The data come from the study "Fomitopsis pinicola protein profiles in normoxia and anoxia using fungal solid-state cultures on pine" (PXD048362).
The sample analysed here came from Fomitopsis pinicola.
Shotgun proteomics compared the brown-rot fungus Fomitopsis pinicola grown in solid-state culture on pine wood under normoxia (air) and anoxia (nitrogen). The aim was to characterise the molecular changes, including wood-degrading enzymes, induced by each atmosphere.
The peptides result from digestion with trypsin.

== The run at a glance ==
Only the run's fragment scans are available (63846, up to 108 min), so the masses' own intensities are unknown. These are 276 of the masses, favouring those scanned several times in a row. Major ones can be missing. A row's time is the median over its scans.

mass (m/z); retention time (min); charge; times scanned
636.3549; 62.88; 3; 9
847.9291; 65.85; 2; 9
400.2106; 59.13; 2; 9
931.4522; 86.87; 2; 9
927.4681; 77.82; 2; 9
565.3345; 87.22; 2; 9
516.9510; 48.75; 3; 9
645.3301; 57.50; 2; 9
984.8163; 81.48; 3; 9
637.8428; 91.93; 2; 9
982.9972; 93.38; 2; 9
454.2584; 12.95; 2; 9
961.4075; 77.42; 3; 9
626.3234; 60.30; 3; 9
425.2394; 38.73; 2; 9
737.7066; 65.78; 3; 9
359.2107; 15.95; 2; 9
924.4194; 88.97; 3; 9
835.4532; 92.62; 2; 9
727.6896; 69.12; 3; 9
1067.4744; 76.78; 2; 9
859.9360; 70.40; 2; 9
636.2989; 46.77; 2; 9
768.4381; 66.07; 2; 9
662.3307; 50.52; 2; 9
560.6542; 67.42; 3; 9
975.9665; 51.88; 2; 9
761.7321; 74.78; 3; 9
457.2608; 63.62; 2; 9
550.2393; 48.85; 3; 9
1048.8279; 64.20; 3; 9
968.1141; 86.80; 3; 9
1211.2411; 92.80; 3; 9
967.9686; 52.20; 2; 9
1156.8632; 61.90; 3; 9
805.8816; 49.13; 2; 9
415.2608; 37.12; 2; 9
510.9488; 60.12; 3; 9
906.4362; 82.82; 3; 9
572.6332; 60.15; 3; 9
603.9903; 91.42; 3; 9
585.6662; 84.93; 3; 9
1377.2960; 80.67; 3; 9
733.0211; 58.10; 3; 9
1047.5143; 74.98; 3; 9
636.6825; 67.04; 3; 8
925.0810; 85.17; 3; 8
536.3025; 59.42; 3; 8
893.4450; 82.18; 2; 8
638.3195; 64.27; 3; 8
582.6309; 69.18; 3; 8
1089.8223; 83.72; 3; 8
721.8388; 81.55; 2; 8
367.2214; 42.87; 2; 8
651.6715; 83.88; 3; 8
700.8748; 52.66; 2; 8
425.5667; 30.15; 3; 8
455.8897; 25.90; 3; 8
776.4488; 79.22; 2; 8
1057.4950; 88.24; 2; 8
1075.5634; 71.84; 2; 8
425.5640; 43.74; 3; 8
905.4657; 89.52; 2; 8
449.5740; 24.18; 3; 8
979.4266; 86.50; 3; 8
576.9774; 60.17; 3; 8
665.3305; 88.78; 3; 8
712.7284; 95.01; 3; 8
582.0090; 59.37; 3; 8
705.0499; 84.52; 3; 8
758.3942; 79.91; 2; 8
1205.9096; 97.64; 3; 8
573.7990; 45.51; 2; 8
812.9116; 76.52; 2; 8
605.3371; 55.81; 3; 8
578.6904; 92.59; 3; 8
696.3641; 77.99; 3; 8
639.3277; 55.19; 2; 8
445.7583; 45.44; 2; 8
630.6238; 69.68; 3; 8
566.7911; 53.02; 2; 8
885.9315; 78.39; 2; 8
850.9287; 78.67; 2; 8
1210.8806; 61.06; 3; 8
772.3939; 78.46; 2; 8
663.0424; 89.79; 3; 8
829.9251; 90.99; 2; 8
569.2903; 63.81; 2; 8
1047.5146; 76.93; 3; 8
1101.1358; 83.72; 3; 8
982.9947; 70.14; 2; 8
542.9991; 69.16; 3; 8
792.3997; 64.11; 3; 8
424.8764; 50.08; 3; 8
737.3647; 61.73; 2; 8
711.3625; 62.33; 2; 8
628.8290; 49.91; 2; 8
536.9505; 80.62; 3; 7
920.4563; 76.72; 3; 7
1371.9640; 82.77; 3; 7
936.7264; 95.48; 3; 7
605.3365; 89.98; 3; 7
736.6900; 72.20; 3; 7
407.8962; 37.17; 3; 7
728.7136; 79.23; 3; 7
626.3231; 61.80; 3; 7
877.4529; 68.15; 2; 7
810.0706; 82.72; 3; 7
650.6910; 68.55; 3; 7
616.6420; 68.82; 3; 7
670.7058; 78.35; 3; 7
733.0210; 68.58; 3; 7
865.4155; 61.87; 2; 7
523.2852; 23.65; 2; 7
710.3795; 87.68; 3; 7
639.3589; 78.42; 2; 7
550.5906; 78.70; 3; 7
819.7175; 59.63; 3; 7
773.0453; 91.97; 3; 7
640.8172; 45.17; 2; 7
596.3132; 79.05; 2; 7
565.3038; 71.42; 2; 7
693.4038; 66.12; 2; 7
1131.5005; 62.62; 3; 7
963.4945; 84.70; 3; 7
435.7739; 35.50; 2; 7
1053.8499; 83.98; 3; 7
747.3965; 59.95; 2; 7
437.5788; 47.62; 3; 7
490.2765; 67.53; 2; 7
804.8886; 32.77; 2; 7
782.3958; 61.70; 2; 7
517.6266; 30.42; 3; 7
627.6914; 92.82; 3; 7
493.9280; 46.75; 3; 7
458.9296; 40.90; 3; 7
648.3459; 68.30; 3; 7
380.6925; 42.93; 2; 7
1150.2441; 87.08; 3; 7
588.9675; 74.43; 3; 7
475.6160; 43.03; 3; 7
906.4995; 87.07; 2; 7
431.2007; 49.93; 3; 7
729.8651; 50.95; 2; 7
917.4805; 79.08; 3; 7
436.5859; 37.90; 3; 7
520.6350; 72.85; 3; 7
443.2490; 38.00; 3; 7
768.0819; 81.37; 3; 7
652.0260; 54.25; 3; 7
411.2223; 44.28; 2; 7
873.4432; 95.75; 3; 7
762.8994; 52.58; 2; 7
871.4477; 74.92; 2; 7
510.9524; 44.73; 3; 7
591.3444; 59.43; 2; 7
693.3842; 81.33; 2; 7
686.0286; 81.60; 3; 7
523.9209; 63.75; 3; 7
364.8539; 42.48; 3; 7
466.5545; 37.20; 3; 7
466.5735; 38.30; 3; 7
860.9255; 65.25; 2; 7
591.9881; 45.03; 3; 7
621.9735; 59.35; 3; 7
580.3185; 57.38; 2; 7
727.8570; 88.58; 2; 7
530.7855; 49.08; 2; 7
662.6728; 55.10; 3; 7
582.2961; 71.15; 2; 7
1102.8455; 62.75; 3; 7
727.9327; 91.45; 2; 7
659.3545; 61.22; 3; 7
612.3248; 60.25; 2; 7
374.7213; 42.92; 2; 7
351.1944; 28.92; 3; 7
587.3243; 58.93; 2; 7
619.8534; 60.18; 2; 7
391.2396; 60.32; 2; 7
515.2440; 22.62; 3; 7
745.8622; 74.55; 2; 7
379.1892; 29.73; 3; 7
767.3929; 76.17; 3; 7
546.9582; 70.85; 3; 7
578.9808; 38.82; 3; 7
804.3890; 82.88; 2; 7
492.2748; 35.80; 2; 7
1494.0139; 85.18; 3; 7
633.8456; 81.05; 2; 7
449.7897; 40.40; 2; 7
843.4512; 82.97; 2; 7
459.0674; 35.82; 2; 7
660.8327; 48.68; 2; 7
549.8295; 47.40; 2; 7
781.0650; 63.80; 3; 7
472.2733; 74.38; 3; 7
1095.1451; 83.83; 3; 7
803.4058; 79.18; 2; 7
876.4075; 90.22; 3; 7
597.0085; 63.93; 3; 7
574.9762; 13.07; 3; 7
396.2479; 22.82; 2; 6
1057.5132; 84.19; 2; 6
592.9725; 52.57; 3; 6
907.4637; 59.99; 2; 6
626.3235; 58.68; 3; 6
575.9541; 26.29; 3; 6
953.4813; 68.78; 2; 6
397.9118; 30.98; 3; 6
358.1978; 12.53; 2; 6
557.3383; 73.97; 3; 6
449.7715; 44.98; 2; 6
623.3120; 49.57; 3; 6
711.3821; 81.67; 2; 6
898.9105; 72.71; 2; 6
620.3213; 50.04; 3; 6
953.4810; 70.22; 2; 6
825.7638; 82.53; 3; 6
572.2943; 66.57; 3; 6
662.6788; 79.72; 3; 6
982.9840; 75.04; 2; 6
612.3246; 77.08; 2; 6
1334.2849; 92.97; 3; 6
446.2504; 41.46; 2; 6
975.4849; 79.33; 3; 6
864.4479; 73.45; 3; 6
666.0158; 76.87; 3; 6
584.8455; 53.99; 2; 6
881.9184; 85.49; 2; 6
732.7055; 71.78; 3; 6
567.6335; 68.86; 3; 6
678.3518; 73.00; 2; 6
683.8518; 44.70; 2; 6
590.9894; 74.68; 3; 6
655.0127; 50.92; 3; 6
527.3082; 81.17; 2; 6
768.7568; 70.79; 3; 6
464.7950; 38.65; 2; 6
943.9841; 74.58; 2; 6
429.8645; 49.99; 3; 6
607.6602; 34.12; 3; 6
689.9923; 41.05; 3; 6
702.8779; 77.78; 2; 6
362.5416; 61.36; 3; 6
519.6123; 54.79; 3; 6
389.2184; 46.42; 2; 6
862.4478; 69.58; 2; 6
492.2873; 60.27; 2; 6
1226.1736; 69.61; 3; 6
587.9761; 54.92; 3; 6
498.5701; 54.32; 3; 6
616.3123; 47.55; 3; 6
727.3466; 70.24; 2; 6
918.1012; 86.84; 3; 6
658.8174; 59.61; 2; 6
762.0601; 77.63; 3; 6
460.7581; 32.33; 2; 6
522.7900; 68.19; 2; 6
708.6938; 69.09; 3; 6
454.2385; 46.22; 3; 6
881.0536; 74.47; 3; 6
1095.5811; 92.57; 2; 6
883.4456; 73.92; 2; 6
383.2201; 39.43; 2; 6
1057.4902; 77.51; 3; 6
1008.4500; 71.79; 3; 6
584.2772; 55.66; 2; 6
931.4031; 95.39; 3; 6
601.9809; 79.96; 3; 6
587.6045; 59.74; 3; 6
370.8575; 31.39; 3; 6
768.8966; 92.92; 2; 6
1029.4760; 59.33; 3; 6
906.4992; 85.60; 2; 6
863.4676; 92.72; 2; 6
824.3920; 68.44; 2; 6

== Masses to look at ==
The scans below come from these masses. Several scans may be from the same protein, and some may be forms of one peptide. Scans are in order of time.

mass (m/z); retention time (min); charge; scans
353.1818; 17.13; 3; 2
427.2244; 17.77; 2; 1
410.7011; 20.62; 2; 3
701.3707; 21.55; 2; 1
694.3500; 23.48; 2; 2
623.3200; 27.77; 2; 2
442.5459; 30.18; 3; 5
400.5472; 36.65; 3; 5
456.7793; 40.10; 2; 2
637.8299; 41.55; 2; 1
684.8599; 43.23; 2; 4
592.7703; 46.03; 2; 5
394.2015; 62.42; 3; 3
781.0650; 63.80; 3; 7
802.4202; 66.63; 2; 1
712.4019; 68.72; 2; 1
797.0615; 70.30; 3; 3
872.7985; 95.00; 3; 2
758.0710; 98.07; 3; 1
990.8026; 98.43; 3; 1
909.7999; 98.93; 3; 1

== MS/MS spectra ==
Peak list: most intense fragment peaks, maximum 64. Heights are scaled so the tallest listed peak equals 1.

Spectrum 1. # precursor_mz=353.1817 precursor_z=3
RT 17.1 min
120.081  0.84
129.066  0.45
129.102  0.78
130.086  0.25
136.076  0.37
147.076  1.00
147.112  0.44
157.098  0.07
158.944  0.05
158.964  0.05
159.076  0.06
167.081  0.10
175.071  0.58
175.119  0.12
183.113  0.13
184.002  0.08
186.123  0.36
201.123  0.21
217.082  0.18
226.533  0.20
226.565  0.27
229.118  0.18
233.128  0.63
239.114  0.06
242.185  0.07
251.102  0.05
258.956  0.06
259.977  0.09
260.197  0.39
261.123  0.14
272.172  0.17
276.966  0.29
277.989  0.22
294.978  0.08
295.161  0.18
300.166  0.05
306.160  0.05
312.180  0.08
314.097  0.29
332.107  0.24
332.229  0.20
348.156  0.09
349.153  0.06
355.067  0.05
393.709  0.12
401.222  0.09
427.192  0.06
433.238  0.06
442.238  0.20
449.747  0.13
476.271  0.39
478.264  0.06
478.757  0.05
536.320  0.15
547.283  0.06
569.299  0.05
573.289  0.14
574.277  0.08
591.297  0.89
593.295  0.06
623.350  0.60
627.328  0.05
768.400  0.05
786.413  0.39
Best match: SSPYSGFGKK
Probability: 0.99
Source protein: Beta-mannosidase B (FOMPIDRAFT_49536, S8EJV5, Fomitopsis schrenkii)
Peaks accounted for: 120.081: imm. F, 129.102: y1-H2O, 130.086: y1-NH3, 136.076: imm. Y, 147.076: a2, 147.112: y1, 175.071: b2, 295.161: y8(3+), 312.180: y6(2+), 332.229: y3, 348.156: SPY internal, 349.153: SGFG internal, 393.709: y7(2+), 442.238: y8(2+), 536.320: y5, 623.350: y6, 768.400: y7-H2O, 786.413: y7

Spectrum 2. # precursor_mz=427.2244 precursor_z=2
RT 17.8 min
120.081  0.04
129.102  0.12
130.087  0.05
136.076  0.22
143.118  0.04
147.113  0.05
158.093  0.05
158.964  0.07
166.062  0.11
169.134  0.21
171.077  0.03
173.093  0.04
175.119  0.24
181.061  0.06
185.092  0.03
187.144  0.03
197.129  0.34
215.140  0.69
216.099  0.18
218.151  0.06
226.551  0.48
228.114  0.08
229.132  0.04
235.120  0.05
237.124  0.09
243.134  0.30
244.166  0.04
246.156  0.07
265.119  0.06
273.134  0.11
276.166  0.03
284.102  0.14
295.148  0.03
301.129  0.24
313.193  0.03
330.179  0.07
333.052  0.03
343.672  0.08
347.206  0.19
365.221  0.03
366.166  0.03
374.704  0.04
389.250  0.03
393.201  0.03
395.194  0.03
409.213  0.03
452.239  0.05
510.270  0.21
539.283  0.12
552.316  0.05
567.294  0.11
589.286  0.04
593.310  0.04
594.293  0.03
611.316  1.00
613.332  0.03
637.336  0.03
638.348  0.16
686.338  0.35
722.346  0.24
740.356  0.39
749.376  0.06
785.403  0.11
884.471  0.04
Best match: LETYTAR
Probability: 0.95
Source protein: Beta-mannosidase B (FOMPIDRAFT_49536, S8EJV5, Fomitopsis schrenkii)
Peaks accounted for: 136.076: imm. Y, 158.093: y1-NH3, 173.093: TA internal, 175.119: y1, 215.140: a2, 229.132: y2-NH3, 237.124: TY-CO internal, 243.134: b2, 246.156: y2, 265.119: TY internal, 330.179: y3-NH3, 347.206: y3, 366.166: TYT internal, 510.270: y4, 593.310: y5-H2O, 594.293: y5-NH3, 611.316: y5, 722.346: y6-H2O, 740.356: y6
Likely interfering peptide: YHPVVPHNYR, charge 3, m/z 427.89; its peaks: 301.129: b2, 589.286: y4, 686.338: y5, 785.403: y6, 884.471: y7

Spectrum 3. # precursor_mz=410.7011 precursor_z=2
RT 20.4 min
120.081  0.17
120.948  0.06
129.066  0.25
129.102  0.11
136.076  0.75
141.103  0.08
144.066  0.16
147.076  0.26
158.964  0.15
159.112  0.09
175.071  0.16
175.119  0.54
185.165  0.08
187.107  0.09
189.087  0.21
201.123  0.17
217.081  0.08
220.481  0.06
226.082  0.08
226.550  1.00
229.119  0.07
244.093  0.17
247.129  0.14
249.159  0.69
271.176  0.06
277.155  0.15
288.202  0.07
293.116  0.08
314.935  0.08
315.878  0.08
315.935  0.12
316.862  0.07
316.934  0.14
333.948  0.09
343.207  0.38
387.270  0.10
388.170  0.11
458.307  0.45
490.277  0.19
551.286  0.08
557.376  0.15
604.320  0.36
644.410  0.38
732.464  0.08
Best match: DTNFPAR
Probability: 0.55
Source protein: Beta-mannosidase B (FOMPIDRAFT_49536, S8EJV5, Fomitopsis schrenkii), if the peptide is right
Peaks accounted for: 120.081: imm. F, 175.119: y1, 189.087: a2, 217.081: b2, 343.207: y3, 490.277: y4, 604.320: y5

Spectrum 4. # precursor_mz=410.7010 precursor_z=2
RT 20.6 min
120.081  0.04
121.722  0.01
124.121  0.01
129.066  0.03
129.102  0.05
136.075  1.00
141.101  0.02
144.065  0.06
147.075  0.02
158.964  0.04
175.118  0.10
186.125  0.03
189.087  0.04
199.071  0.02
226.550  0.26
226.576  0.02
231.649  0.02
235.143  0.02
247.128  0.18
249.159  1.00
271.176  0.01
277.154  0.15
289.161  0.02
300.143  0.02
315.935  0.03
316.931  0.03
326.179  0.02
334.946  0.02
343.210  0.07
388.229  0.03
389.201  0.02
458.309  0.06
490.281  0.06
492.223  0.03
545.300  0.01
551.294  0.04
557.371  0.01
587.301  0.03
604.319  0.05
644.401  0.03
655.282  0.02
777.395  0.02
Best match: DTNFPAR
Probability: 0.80
Source protein: Beta-mannosidase B (FOMPIDRAFT_49536, S8EJV5, Fomitopsis schrenkii), if the peptide is right
Peaks accounted for: 120.081: imm. F, 175.118: y1, 189.087: a2, 199.071: b2-H2O, 326.179: y3-NH3, 343.210: y3, 490.281: y4, 587.301: y5-NH3, 604.319: y5

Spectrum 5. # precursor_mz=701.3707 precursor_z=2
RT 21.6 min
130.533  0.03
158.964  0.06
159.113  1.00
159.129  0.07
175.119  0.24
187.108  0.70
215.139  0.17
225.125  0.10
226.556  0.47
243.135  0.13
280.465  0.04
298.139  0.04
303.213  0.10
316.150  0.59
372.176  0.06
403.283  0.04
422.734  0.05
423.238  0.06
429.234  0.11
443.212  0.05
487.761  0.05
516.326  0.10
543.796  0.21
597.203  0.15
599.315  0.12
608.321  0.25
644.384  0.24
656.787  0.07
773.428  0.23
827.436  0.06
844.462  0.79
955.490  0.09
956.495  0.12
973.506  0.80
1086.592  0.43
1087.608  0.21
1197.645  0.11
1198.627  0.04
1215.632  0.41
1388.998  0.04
Best match: SVELEAEQNVKR
Probability: 0.99
Source protein: Beta-mannosidase B (FOMPIDRAFT_49536, S8EJV5, Fomitopsis schrenkii)
Peaks accounted for: 159.113: a2, 175.119: y1, 187.108: b2, 215.139: EL-CO internal, 225.125: EL-H2O internal, 243.135: EL internal, 298.139: b3-H2O, 303.213: y2, 316.150: b3, 372.176: ELE internal, 422.734: y7(2+), 429.234: b4, 443.212: ELEA internal, 516.326: y4, 543.796: y9(2+), 599.315: y10-H2O(2+), 608.321: y10(2+), 644.384: y5, 773.428: y6, 827.436: y7-NH3, 844.462: y7, 955.490: y8-H2O, 973.506: y8, 1086.592: y9, 1215.632: y10

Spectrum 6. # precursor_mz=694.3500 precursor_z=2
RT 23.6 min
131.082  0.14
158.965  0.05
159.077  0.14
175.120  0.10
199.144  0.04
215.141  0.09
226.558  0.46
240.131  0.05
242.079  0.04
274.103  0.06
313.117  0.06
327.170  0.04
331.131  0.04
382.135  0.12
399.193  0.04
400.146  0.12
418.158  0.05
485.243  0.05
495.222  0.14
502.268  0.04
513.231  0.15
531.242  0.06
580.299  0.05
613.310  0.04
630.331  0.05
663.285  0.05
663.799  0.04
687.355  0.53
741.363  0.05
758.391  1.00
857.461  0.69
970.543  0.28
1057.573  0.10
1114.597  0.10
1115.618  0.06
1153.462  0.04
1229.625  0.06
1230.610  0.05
Best match: SADGSLVAGQNNVR
Probability: 0.99
Source protein: Beta-mannosidase B (FOMPIDRAFT_49536, S8EJV5, Fomitopsis schrenkii)
Peaks accounted for: 131.082: a2, 159.077: b2, 175.120: y1, 274.103: b3, 313.117: b4-H2O, 400.146: b5-H2O, 418.158: b5, 485.243: y4-NH3, 502.268: y4, 513.231: b6-H2O, 531.242: b6, 613.310: y5-NH3, 630.331: y5, 687.355: y6, 741.363: y7-NH3, 758.391: y7, 857.461: y8, 970.543: y9, 1057.573: y10, 1114.597: y11, 1229.625: y12

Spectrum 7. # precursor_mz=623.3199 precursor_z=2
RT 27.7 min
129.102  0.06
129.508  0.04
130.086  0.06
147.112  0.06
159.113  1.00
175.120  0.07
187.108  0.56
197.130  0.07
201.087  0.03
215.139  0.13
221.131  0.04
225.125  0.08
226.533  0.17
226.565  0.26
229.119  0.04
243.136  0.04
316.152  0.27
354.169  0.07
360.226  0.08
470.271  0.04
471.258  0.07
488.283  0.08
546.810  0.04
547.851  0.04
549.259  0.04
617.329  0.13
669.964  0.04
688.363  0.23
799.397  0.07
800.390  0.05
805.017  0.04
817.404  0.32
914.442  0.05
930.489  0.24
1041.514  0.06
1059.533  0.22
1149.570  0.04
Against scan 5, this peptide measures about 156.10 Da lighter. Shared peaks include that scan's b2 and b3. Moved by the same mass: scan 5's y2 to 147.112 (y1 here), y4 to 360.226 (y3 here), y5 to 488.283 (y4 here), y6 to 617.329 (y5 here), y7 to 688.363 (y6 here).
Best match: SVELEAEQNVK
Probability: 0.99
Source protein: Beta-mannosidase B (FOMPIDRAFT_49536, S8EJV5, Fomitopsis schrenkii)
Peaks accounted for: 129.102: y1-H2O, 130.086: y1-NH3, 147.112: y1, 159.113: a2, 187.108: b2, 201.087: EA internal, 215.139: EL-CO internal, 225.125: EL-H2O internal, 229.119: VE internal, 243.136: EL internal, 316.152: b3, 360.226: y3, 470.271: y4-H2O, 471.258: y4-NH3, 488.283: y4, 617.329: y5, 688.363: y6, 799.397: y7-H2O, 817.404: y7, 930.489: y8, 1041.514: y9-H2O, 1059.533: y9

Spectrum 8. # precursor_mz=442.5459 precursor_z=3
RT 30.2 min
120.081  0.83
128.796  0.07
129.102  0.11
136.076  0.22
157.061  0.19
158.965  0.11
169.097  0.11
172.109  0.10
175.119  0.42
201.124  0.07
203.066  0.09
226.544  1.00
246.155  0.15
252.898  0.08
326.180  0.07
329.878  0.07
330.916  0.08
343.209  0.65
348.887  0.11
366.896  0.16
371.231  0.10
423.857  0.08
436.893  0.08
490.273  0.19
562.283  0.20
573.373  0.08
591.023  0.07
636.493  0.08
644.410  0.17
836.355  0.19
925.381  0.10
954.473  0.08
Best match: SDFRDTNFPAR
Probability: 0.99
Source protein: Beta-mannosidase B (FOMPIDRAFT_49536, S8EJV5, Fomitopsis schrenkii)
Peaks accounted for: 120.081: imm. F, 169.097: PA internal, 172.109: y3(2+), 175.119: y1, 203.066: b2, 246.155: y2, 326.180: y3-NH3, 343.209: y3, 490.273: y4, 562.283: y9(2+), 836.355: b7

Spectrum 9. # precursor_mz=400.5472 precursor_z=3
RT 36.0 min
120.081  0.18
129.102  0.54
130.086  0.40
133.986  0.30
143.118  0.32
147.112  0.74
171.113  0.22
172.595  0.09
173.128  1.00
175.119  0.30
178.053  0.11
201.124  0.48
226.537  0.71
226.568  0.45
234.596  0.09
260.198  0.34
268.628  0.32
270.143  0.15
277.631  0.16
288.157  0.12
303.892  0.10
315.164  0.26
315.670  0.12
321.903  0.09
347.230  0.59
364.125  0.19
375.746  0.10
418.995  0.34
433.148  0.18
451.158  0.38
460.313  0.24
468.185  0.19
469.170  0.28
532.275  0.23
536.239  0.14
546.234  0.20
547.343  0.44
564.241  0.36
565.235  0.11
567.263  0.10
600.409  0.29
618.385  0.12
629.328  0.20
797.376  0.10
Best match: EDHSIASISLK
Probability: 0.99
Source protein: Beta-mannosidase B (FOMPIDRAFT_49536, S8EJV5, Fomitopsis schrenkii)
Peaks accounted for: 129.102: y1-H2O, 130.086: y1-NH3, 147.112: y1, 260.198: y2, 270.143: SIS-H2O internal, 288.157: SIS internal, 347.230: y3, 364.125: b3-H2O, 451.158: b4-H2O, 460.313: y4, 469.170: b4, 547.343: y5, 564.241: b5-H2O, 618.385: y6

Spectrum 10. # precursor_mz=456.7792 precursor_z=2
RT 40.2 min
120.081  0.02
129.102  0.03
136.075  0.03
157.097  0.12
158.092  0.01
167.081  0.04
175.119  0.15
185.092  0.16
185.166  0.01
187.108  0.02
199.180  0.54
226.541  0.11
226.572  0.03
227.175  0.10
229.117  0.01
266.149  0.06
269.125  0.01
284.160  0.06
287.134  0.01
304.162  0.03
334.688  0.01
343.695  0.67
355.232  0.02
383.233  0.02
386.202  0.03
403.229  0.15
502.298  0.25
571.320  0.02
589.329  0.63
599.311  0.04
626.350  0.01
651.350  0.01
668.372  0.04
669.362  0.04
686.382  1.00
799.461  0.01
Best match: LLPSVVER
Probability: 0.99
Source protein: Beta-mannosidase B (FOMPIDRAFT_49536, S8EJV5, Fomitopsis schrenkii)
Peaks accounted for: 157.097: PS-CO internal, 158.092: y1-NH3, 167.081: PS-H2O internal, 175.119: y1, 185.092: PS internal, 187.108: SV internal, 199.180: a2, 227.175: b2, 229.117: VE internal, 266.149: PSV-H2O internal, 284.160: PSV internal, 287.134: y2-NH3, 304.162: y2, 334.688: y6-H2O(2+), 343.695: y6(2+), 386.202: y3-NH3, 403.229: y3, 502.298: y4, 571.320: y5-H2O, 589.329: y5, 668.372: y6-H2O, 669.362: y6-NH3, 686.382: y6, 799.461: y7

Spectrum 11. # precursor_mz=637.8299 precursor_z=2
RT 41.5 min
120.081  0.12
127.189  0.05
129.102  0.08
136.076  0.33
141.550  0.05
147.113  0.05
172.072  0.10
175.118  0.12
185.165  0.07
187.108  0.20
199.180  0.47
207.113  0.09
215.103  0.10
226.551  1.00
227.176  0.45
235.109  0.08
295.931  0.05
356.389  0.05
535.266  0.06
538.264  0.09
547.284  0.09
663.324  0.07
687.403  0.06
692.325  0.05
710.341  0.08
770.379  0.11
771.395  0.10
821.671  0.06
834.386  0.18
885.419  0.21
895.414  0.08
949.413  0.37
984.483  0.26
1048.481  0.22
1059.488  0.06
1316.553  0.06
Best match: LLVDGNQNM[Oxidation]VR
Probability: 0.99
Source protein: Beta-mannosidase B (FOMPIDRAFT_49536, S8EJV5, Fomitopsis schrenkii)
Peaks accounted for: 175.118: y1, 199.180: a2, 227.176: b2, 535.266: y4, 663.324: y5, 834.386: y7, 885.419: y8-CH4SO, 949.413: y8, 984.483: y9-CH4SO, 1048.481: y9

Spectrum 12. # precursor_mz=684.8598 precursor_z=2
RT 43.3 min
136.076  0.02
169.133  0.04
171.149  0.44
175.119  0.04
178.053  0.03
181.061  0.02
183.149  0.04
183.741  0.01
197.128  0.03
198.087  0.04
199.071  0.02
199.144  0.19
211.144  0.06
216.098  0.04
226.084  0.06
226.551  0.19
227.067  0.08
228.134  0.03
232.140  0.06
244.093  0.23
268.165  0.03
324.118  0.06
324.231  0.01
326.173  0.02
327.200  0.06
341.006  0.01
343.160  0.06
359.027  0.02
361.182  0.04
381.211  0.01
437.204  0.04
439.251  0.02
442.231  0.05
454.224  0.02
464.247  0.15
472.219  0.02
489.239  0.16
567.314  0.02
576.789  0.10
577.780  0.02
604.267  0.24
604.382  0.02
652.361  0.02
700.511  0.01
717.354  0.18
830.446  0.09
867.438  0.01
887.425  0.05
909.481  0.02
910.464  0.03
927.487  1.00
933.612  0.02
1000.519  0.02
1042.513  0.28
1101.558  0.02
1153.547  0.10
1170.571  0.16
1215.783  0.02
Best match: VVQDPLIDQEGR
Probability: 0.99
Source protein: Beta-mannosidase B (FOMPIDRAFT_49536, S8EJV5, Fomitopsis schrenkii)
Peaks accounted for: 171.149: a2, 175.119: y1, 183.149: PL-CO internal, 199.144: b2, 211.144: PL internal, 216.098: QD-CO internal, 228.134: VQ internal, 232.140: y2, 244.093: QD internal, 326.173: DPL internal, 327.200: b3, 343.160: VQD internal, 361.182: y3, 439.251: DPLI internal, 442.231: b4, 464.247: y8(2+), 472.219: y4-NH3, 489.239: y4, 567.314: PLIDQ internal, 576.789: y10-H2O(2+), 604.267: y5, 652.361: b6, 717.354: y6, 909.481: y8-H2O, 910.464: y8-NH3, 927.487: y8, 1042.513: y9, 1153.547: y10-NH3, 1170.571: y10

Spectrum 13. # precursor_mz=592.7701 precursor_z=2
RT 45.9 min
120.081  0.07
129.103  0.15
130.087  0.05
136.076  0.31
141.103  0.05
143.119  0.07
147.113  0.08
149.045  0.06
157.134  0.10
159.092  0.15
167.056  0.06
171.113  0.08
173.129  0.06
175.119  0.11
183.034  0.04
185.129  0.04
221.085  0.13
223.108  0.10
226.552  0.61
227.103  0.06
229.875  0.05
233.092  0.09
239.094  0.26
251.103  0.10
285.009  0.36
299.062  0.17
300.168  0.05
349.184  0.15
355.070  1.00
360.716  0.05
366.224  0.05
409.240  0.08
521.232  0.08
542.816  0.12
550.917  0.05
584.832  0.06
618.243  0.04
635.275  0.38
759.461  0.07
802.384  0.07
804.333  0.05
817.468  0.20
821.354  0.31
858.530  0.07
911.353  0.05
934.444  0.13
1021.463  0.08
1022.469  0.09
Best match: YSLWNGDSSR
Probability: 0.99
Source protein: Beta-mannosidase B (FOMPIDRAFT_49536, S8EJV5, Fomitopsis schrenkii)
Peaks accounted for: 136.076: imm. Y, 159.092: imm. W, 175.119: y1, 223.108: a2, 233.092: b2-H2O, 251.103: b2, 349.184: y3, 521.232: y5, 618.243: y6-NH3, 635.275: y6, 804.333: y7-NH3, 821.354: y7, 934.444: y8, 1021.463: y9, 1022.469: y9+i

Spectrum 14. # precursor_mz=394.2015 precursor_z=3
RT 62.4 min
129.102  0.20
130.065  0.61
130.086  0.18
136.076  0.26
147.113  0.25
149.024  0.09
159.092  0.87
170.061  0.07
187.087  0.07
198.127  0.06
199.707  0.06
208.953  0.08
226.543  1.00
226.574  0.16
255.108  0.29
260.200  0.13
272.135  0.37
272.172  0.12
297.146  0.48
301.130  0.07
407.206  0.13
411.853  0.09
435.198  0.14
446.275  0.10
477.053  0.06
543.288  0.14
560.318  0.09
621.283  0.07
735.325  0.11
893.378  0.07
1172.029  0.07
Best match: DRYWNWLK
Probability: 0.99
Source protein: Beta-mannosidase B (FOMPIDRAFT_49536, S8EJV5, Fomitopsis schrenkii)
Peaks accounted for: 129.102: y1-H2O, 130.086: y1-NH3, 136.076: imm. Y, 147.113: y1, 159.092: imm. W, 255.108: b2-NH3, 260.200: y2, 272.135: b2, 301.130: WN internal, 407.206: a3, 435.198: b3, 446.275: y3, 543.288: y4-NH3, 560.318: y4, 621.283: b4, 735.325: b5

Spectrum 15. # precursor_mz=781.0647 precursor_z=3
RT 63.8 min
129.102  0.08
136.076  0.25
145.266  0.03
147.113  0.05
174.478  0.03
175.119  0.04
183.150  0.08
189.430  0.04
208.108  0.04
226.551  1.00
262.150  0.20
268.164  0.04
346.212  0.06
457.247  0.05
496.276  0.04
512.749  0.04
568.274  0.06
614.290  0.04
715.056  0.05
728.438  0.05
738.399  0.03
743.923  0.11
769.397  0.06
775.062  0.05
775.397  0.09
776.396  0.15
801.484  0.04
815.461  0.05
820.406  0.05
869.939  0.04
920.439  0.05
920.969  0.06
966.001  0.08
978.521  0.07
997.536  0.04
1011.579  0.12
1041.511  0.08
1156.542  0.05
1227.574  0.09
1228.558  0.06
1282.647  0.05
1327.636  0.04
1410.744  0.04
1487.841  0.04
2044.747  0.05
Best match: QPLYTVEIAVADQHGTQLDSR
Probability: 0.90
Source protein: Beta-mannosidase B (FOMPIDRAFT_49536, S8EJV5, Fomitopsis schrenkii)
Peaks accounted for: 136.076: imm. Y, 175.119: y1, 208.108: b2-H2O, 262.150: y2, 512.749: y9-NH3(2+), 614.290: y11(2+), 775.062: precursor-H2O(3+), 775.397: precursor-NH3(3+), 776.396: y7, 820.406: y15(2+), 869.939: y16(2+), 997.536: b9-H2O, 1041.511: y9, 1156.542: y10, 1227.574: y11, 1410.744: b13-H2O

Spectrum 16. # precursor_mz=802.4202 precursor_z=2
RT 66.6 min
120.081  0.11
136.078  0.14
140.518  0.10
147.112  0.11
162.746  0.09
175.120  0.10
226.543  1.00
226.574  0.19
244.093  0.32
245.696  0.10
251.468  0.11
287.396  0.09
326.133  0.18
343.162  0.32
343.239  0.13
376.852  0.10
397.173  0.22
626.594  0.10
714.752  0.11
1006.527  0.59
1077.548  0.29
Best match: QDVALAPNASTELFK
Probability: 0.90
Source protein: Beta-mannosidase B (FOMPIDRAFT_49536, S8EJV5, Fomitopsis schrenkii)
Peaks accounted for: 120.081: imm. F, 147.112: y1, 244.093: b2, 326.133: b3-NH3, 343.162: b3, 397.173: b4-NH3, 1006.527: y9, 1077.548: y10

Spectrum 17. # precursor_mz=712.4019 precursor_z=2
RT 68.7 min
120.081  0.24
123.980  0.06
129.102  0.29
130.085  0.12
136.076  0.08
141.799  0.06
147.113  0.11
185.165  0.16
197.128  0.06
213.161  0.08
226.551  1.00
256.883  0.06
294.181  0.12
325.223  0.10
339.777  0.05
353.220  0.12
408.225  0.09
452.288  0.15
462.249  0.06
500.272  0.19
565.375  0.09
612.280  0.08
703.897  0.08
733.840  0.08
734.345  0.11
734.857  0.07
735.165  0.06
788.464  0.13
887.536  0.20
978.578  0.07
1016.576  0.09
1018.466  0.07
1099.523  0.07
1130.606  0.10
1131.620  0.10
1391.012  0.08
Best match: RLELYLVENFK
Probability: 0.99
Source protein: Beta-mannosidase B (FOMPIDRAFT_49536, S8EJV5, Fomitopsis schrenkii)
Peaks accounted for: 120.081: imm. F, 129.102: y1-H2O, 130.085: y1-NH3, 136.076: imm. Y, 147.113: y1, 294.181: y2, 408.225: y3, 500.272: b8-NH3(2+), 788.464: b6, 887.536: b7, 1016.576: b8, 1130.606: b9

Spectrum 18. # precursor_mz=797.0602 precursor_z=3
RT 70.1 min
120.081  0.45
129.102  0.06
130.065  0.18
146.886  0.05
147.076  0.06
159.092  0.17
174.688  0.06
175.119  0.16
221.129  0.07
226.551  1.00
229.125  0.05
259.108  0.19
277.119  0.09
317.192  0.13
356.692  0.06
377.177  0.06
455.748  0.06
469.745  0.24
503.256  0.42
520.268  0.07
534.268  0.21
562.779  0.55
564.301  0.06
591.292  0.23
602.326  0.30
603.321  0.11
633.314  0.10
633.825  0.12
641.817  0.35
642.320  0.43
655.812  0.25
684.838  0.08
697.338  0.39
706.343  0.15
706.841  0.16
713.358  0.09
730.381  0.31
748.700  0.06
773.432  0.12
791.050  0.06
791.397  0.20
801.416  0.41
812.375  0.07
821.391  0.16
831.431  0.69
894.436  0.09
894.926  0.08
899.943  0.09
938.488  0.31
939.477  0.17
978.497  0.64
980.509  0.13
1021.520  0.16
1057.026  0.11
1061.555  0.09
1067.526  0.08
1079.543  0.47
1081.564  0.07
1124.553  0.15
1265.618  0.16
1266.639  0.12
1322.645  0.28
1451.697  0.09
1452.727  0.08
Best match: [Acetyl]-SFASRPLHEGWTFTQVGEAAR
Probability: 0.99
Source protein: Beta-mannosidase B (FOMPIDRAFT_49536, S8EJV5, Fomitopsis schrenkii)
Peaks accounted for: 120.081: imm. F, 159.092: imm. W, 175.119: y1, 229.125: y2-NH3, 259.108: b2-H2O, 277.119: b2, 317.192: y3, 356.692: y7-H2O(2+), 469.745: b8(2+), 503.256: y5, 534.268: b9(2+), 562.779: b10(2+), 591.292: b5, 602.326: y6, 633.314: y11(2+), 655.812: b11(2+), 697.338: b12-H2O(2+), 706.343: b12(2+), 706.841: b12(2+)+i, 713.358: y7-NH3, 730.381: y7, 773.432: a7, 791.050: precursor-H2O(3+), 791.397: precursor-NH3(3+), 801.416: b7, 821.391: b14-H2O(2+), 831.431: y8, 894.436: b15(2+), 899.943: y16(2+), 938.488: b8, 978.497: y9, 1021.520: y18(2+), 1057.026: y19(2+), 1061.555: y10-H2O, 1067.526: b9, 1079.543: y10, 1124.553: b10, 1265.618: y11, 1322.645: y12, 1451.697: y13

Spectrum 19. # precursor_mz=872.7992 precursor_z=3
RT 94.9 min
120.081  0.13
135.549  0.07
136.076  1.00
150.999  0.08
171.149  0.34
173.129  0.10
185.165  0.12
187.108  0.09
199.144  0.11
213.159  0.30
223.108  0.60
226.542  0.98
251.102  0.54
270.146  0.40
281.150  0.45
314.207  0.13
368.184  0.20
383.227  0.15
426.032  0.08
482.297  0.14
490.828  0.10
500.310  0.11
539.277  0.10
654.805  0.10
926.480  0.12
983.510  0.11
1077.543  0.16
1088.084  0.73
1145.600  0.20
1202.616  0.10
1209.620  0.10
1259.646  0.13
Best match: VVQDPLIDQEGRTFLFEINNIR
Probability: 0.60
Source protein: Beta-mannosidase B (FOMPIDRAFT_49536, S8EJV5, Fomitopsis schrenkii), if the peptide is right
Peaks accounted for: 120.081: imm. F, 171.149: a2, 199.144: b2, 539.277: b5, 926.480: y15(2+), 1088.084: y18(2+), 1145.600: y19(2+), 1209.620: y20(2+)
Likely interfering peptide: VLTSVSTTSNSVTVSYV, charge 2, m/z 872.45; its peaks: 213.159: b2, 281.150: y2, 314.207: b3, 368.184: y3, 500.310: b5, 1077.543: b11

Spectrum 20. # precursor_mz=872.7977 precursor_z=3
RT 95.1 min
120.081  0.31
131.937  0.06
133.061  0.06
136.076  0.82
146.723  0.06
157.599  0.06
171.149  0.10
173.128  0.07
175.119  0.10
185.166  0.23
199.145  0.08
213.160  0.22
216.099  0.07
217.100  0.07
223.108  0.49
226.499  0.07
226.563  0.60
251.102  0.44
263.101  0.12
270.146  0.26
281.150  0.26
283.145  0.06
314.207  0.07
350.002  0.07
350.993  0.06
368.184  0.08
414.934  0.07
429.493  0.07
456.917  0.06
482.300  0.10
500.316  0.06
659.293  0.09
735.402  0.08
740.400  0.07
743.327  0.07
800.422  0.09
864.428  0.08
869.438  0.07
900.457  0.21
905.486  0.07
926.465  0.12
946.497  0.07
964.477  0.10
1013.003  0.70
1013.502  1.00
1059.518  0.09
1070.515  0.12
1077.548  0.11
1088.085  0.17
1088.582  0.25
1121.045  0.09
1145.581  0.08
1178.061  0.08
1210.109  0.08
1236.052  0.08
Relative to scan 12, the neutral mass is about 1247.67 Da heavier. Recurring here: scan 12's b2 and y1. Moved by the same mass, divided by the ion's charge: that scan's y8(2+) to 1088.085 (y18(2+) here).
Best match: VVQDPLIDQEGRTFLFEINNIR
Probability: 0.90
Source protein: Beta-mannosidase B (FOMPIDRAFT_49536, S8EJV5, Fomitopsis schrenkii)
Peaks accounted for: 120.081: imm. F, 171.149: a2, 175.119: y1, 199.145: b2, 740.400: y12(2+), 905.486: y7, 926.465: y15(2+), 1088.085: y18(2+), 1088.582: y18(2+)+i, 1145.581: y19(2+)

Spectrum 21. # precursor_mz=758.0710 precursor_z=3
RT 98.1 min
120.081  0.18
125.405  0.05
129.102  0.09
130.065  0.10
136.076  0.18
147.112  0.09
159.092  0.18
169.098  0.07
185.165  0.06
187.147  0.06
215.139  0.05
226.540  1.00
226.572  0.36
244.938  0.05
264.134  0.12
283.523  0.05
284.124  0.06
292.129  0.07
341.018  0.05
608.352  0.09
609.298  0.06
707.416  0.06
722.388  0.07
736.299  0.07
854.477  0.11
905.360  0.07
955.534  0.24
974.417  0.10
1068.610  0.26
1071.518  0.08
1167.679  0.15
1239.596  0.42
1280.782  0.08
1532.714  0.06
Best match: QYLTAGDNELVITFVSAFRK
Probability: 0.90
Source protein: Beta-mannosidase B (FOMPIDRAFT_49536, S8EJV5, Fomitopsis schrenkii)
Peaks accounted for: 120.081: imm. F, 129.102: y1-H2O, 136.076: imm. Y, 147.112: y1, 264.134: a2, 292.129: b2, 608.352: y5, 707.416: y6, 854.477: y7, 955.534: y8, 974.417: b9-H2O, 1068.610: y9, 1167.679: y10, 1280.782: y11

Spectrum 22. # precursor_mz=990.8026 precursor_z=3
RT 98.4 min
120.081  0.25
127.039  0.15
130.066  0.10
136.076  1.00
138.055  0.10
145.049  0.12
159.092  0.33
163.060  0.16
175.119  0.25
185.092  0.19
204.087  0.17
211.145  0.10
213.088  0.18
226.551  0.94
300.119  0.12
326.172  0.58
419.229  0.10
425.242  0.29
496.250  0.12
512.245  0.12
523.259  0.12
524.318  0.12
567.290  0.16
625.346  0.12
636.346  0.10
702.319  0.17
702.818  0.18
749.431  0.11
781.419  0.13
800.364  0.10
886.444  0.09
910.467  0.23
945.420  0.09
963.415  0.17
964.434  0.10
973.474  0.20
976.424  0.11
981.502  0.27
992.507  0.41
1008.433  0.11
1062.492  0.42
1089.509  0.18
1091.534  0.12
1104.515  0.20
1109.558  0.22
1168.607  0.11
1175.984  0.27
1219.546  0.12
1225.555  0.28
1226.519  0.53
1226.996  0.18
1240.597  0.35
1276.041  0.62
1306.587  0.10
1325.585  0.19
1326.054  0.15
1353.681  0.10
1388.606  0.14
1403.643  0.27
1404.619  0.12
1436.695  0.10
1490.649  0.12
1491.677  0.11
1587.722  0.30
Best match: HAFDIESYVYYTQIMQAETLASAYR
Probability: 0.99
Source protein: Beta-mannosidase B (FOMPIDRAFT_49536, S8EJV5, Fomitopsis schrenkii)
Peaks accounted for: 120.081: imm. F, 136.076: imm. Y, 175.119: y1, 496.250: y4, 567.290: y5, 781.419: y7, 800.364: b7, 910.467: y8, 945.420: b8-H2O, 963.415: b8, 981.502: y9, 1062.492: b9, 1091.534: y10-H2O, 1109.558: y10, 1225.555: b10, 1240.597: y11, 1353.681: y12, 1388.606: b11

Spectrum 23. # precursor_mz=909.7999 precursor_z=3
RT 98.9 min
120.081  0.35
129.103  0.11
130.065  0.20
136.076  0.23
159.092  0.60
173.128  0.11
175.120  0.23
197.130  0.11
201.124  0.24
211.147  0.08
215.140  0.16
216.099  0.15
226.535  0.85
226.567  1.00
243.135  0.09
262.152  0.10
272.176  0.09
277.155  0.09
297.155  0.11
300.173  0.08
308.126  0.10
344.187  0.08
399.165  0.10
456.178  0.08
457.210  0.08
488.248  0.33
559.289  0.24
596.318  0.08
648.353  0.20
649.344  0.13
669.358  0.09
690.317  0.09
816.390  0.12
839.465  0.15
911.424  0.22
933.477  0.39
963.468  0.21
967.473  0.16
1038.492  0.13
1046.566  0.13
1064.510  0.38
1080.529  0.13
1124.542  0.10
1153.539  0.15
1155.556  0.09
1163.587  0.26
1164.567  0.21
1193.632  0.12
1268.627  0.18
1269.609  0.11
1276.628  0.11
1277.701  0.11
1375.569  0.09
Best match: IPDPFVGLQEGDVQWIGEVPWAFK
Probability: 0.90
Source protein: Beta-mannosidase B (FOMPIDRAFT_49536, S8EJV5, Fomitopsis schrenkii)
Peaks accounted for: 120.081: imm. F, 129.103: y1-H2O, 159.092: imm. W, 211.147: b2, 277.155: y2-NH3, 457.210: PDPF internal, 648.353: y5, 669.358: b6, 839.465: b8, 933.477: y8, 1046.566: y9, 1268.627: b12

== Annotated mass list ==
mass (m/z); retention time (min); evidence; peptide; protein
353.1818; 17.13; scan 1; SSPYSGFGKK; Beta-mannosidase B (S8EJV5)
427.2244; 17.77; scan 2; LETYTAR; Beta-mannosidase B (S8EJV5)
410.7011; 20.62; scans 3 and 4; DTNFPAR (uncertain); Beta-mannosidase B (S8EJV5), if the peptide is right
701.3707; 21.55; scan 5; SVELEAEQNVKR; Beta-mannosidase B (S8EJV5)
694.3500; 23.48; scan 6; SADGSLVAGQNNVR; Beta-mannosidase B (S8EJV5)
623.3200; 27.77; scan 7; SVELEAEQNVK; Beta-mannosidase B (S8EJV5)
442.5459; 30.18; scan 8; SDFRDTNFPAR; Beta-mannosidase B (S8EJV5)
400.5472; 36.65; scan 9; EDHSIASISLK; Beta-mannosidase B (S8EJV5)
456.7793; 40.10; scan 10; LLPSVVER; Beta-mannosidase B (S8EJV5)
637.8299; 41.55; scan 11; LLVDGNQNM[Oxidation]VR; Beta-mannosidase B (S8EJV5)
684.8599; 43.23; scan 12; VVQDPLIDQEGR; Beta-mannosidase B (S8EJV5)
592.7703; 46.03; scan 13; YSLWNGDSSR; Beta-mannosidase B (S8EJV5)
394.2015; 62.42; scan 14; DRYWNWLK; Beta-mannosidase B (S8EJV5)
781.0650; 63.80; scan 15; QPLYTVEIAVADQHGTQLDSR; Beta-mannosidase B (S8EJV5)
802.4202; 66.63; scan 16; QDVALAPNASTELFK; Beta-mannosidase B (S8EJV5)
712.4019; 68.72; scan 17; RLELYLVENFK; Beta-mannosidase B (S8EJV5)
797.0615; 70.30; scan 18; [Acetyl]-SFASRPLHEGWTFTQVGEAAR; Beta-mannosidase B (S8EJV5)
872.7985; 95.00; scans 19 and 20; VVQDPLIDQEGRTFLFEINNIR; Beta-mannosidase B (S8EJV5)
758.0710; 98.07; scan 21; QYLTAGDNELVITFVSAFRK; Beta-mannosidase B (S8EJV5)
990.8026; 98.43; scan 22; HAFDIESYVYYTQIMQAETLASAYR; Beta-mannosidase B (S8EJV5)
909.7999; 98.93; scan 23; IPDPFVGLQEGDVQWIGEVPWAFK; Beta-mannosidase B (S8EJV5)

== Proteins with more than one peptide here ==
- Scans 1, 2, 5, 6, 7, 8, 9, 10, 11, 12, 13, 14, 15, 16, 17, 18, 20, 21, 22 and 23: 20 peptides of Beta-mannosidase B (FOMPIDRAFT_49536, S8EJV5, Fomitopsis schrenkii). These scans cover residues 2-22, 50-73, 124-143, 154-163, 192-198, 225-249, 277-297, 308-329, 350-368, 422-433, 467-477, 483-490, 499-508, 585-620 and 734-748 of its 872 residues. Scans 3, 4 and 19 may belong here too.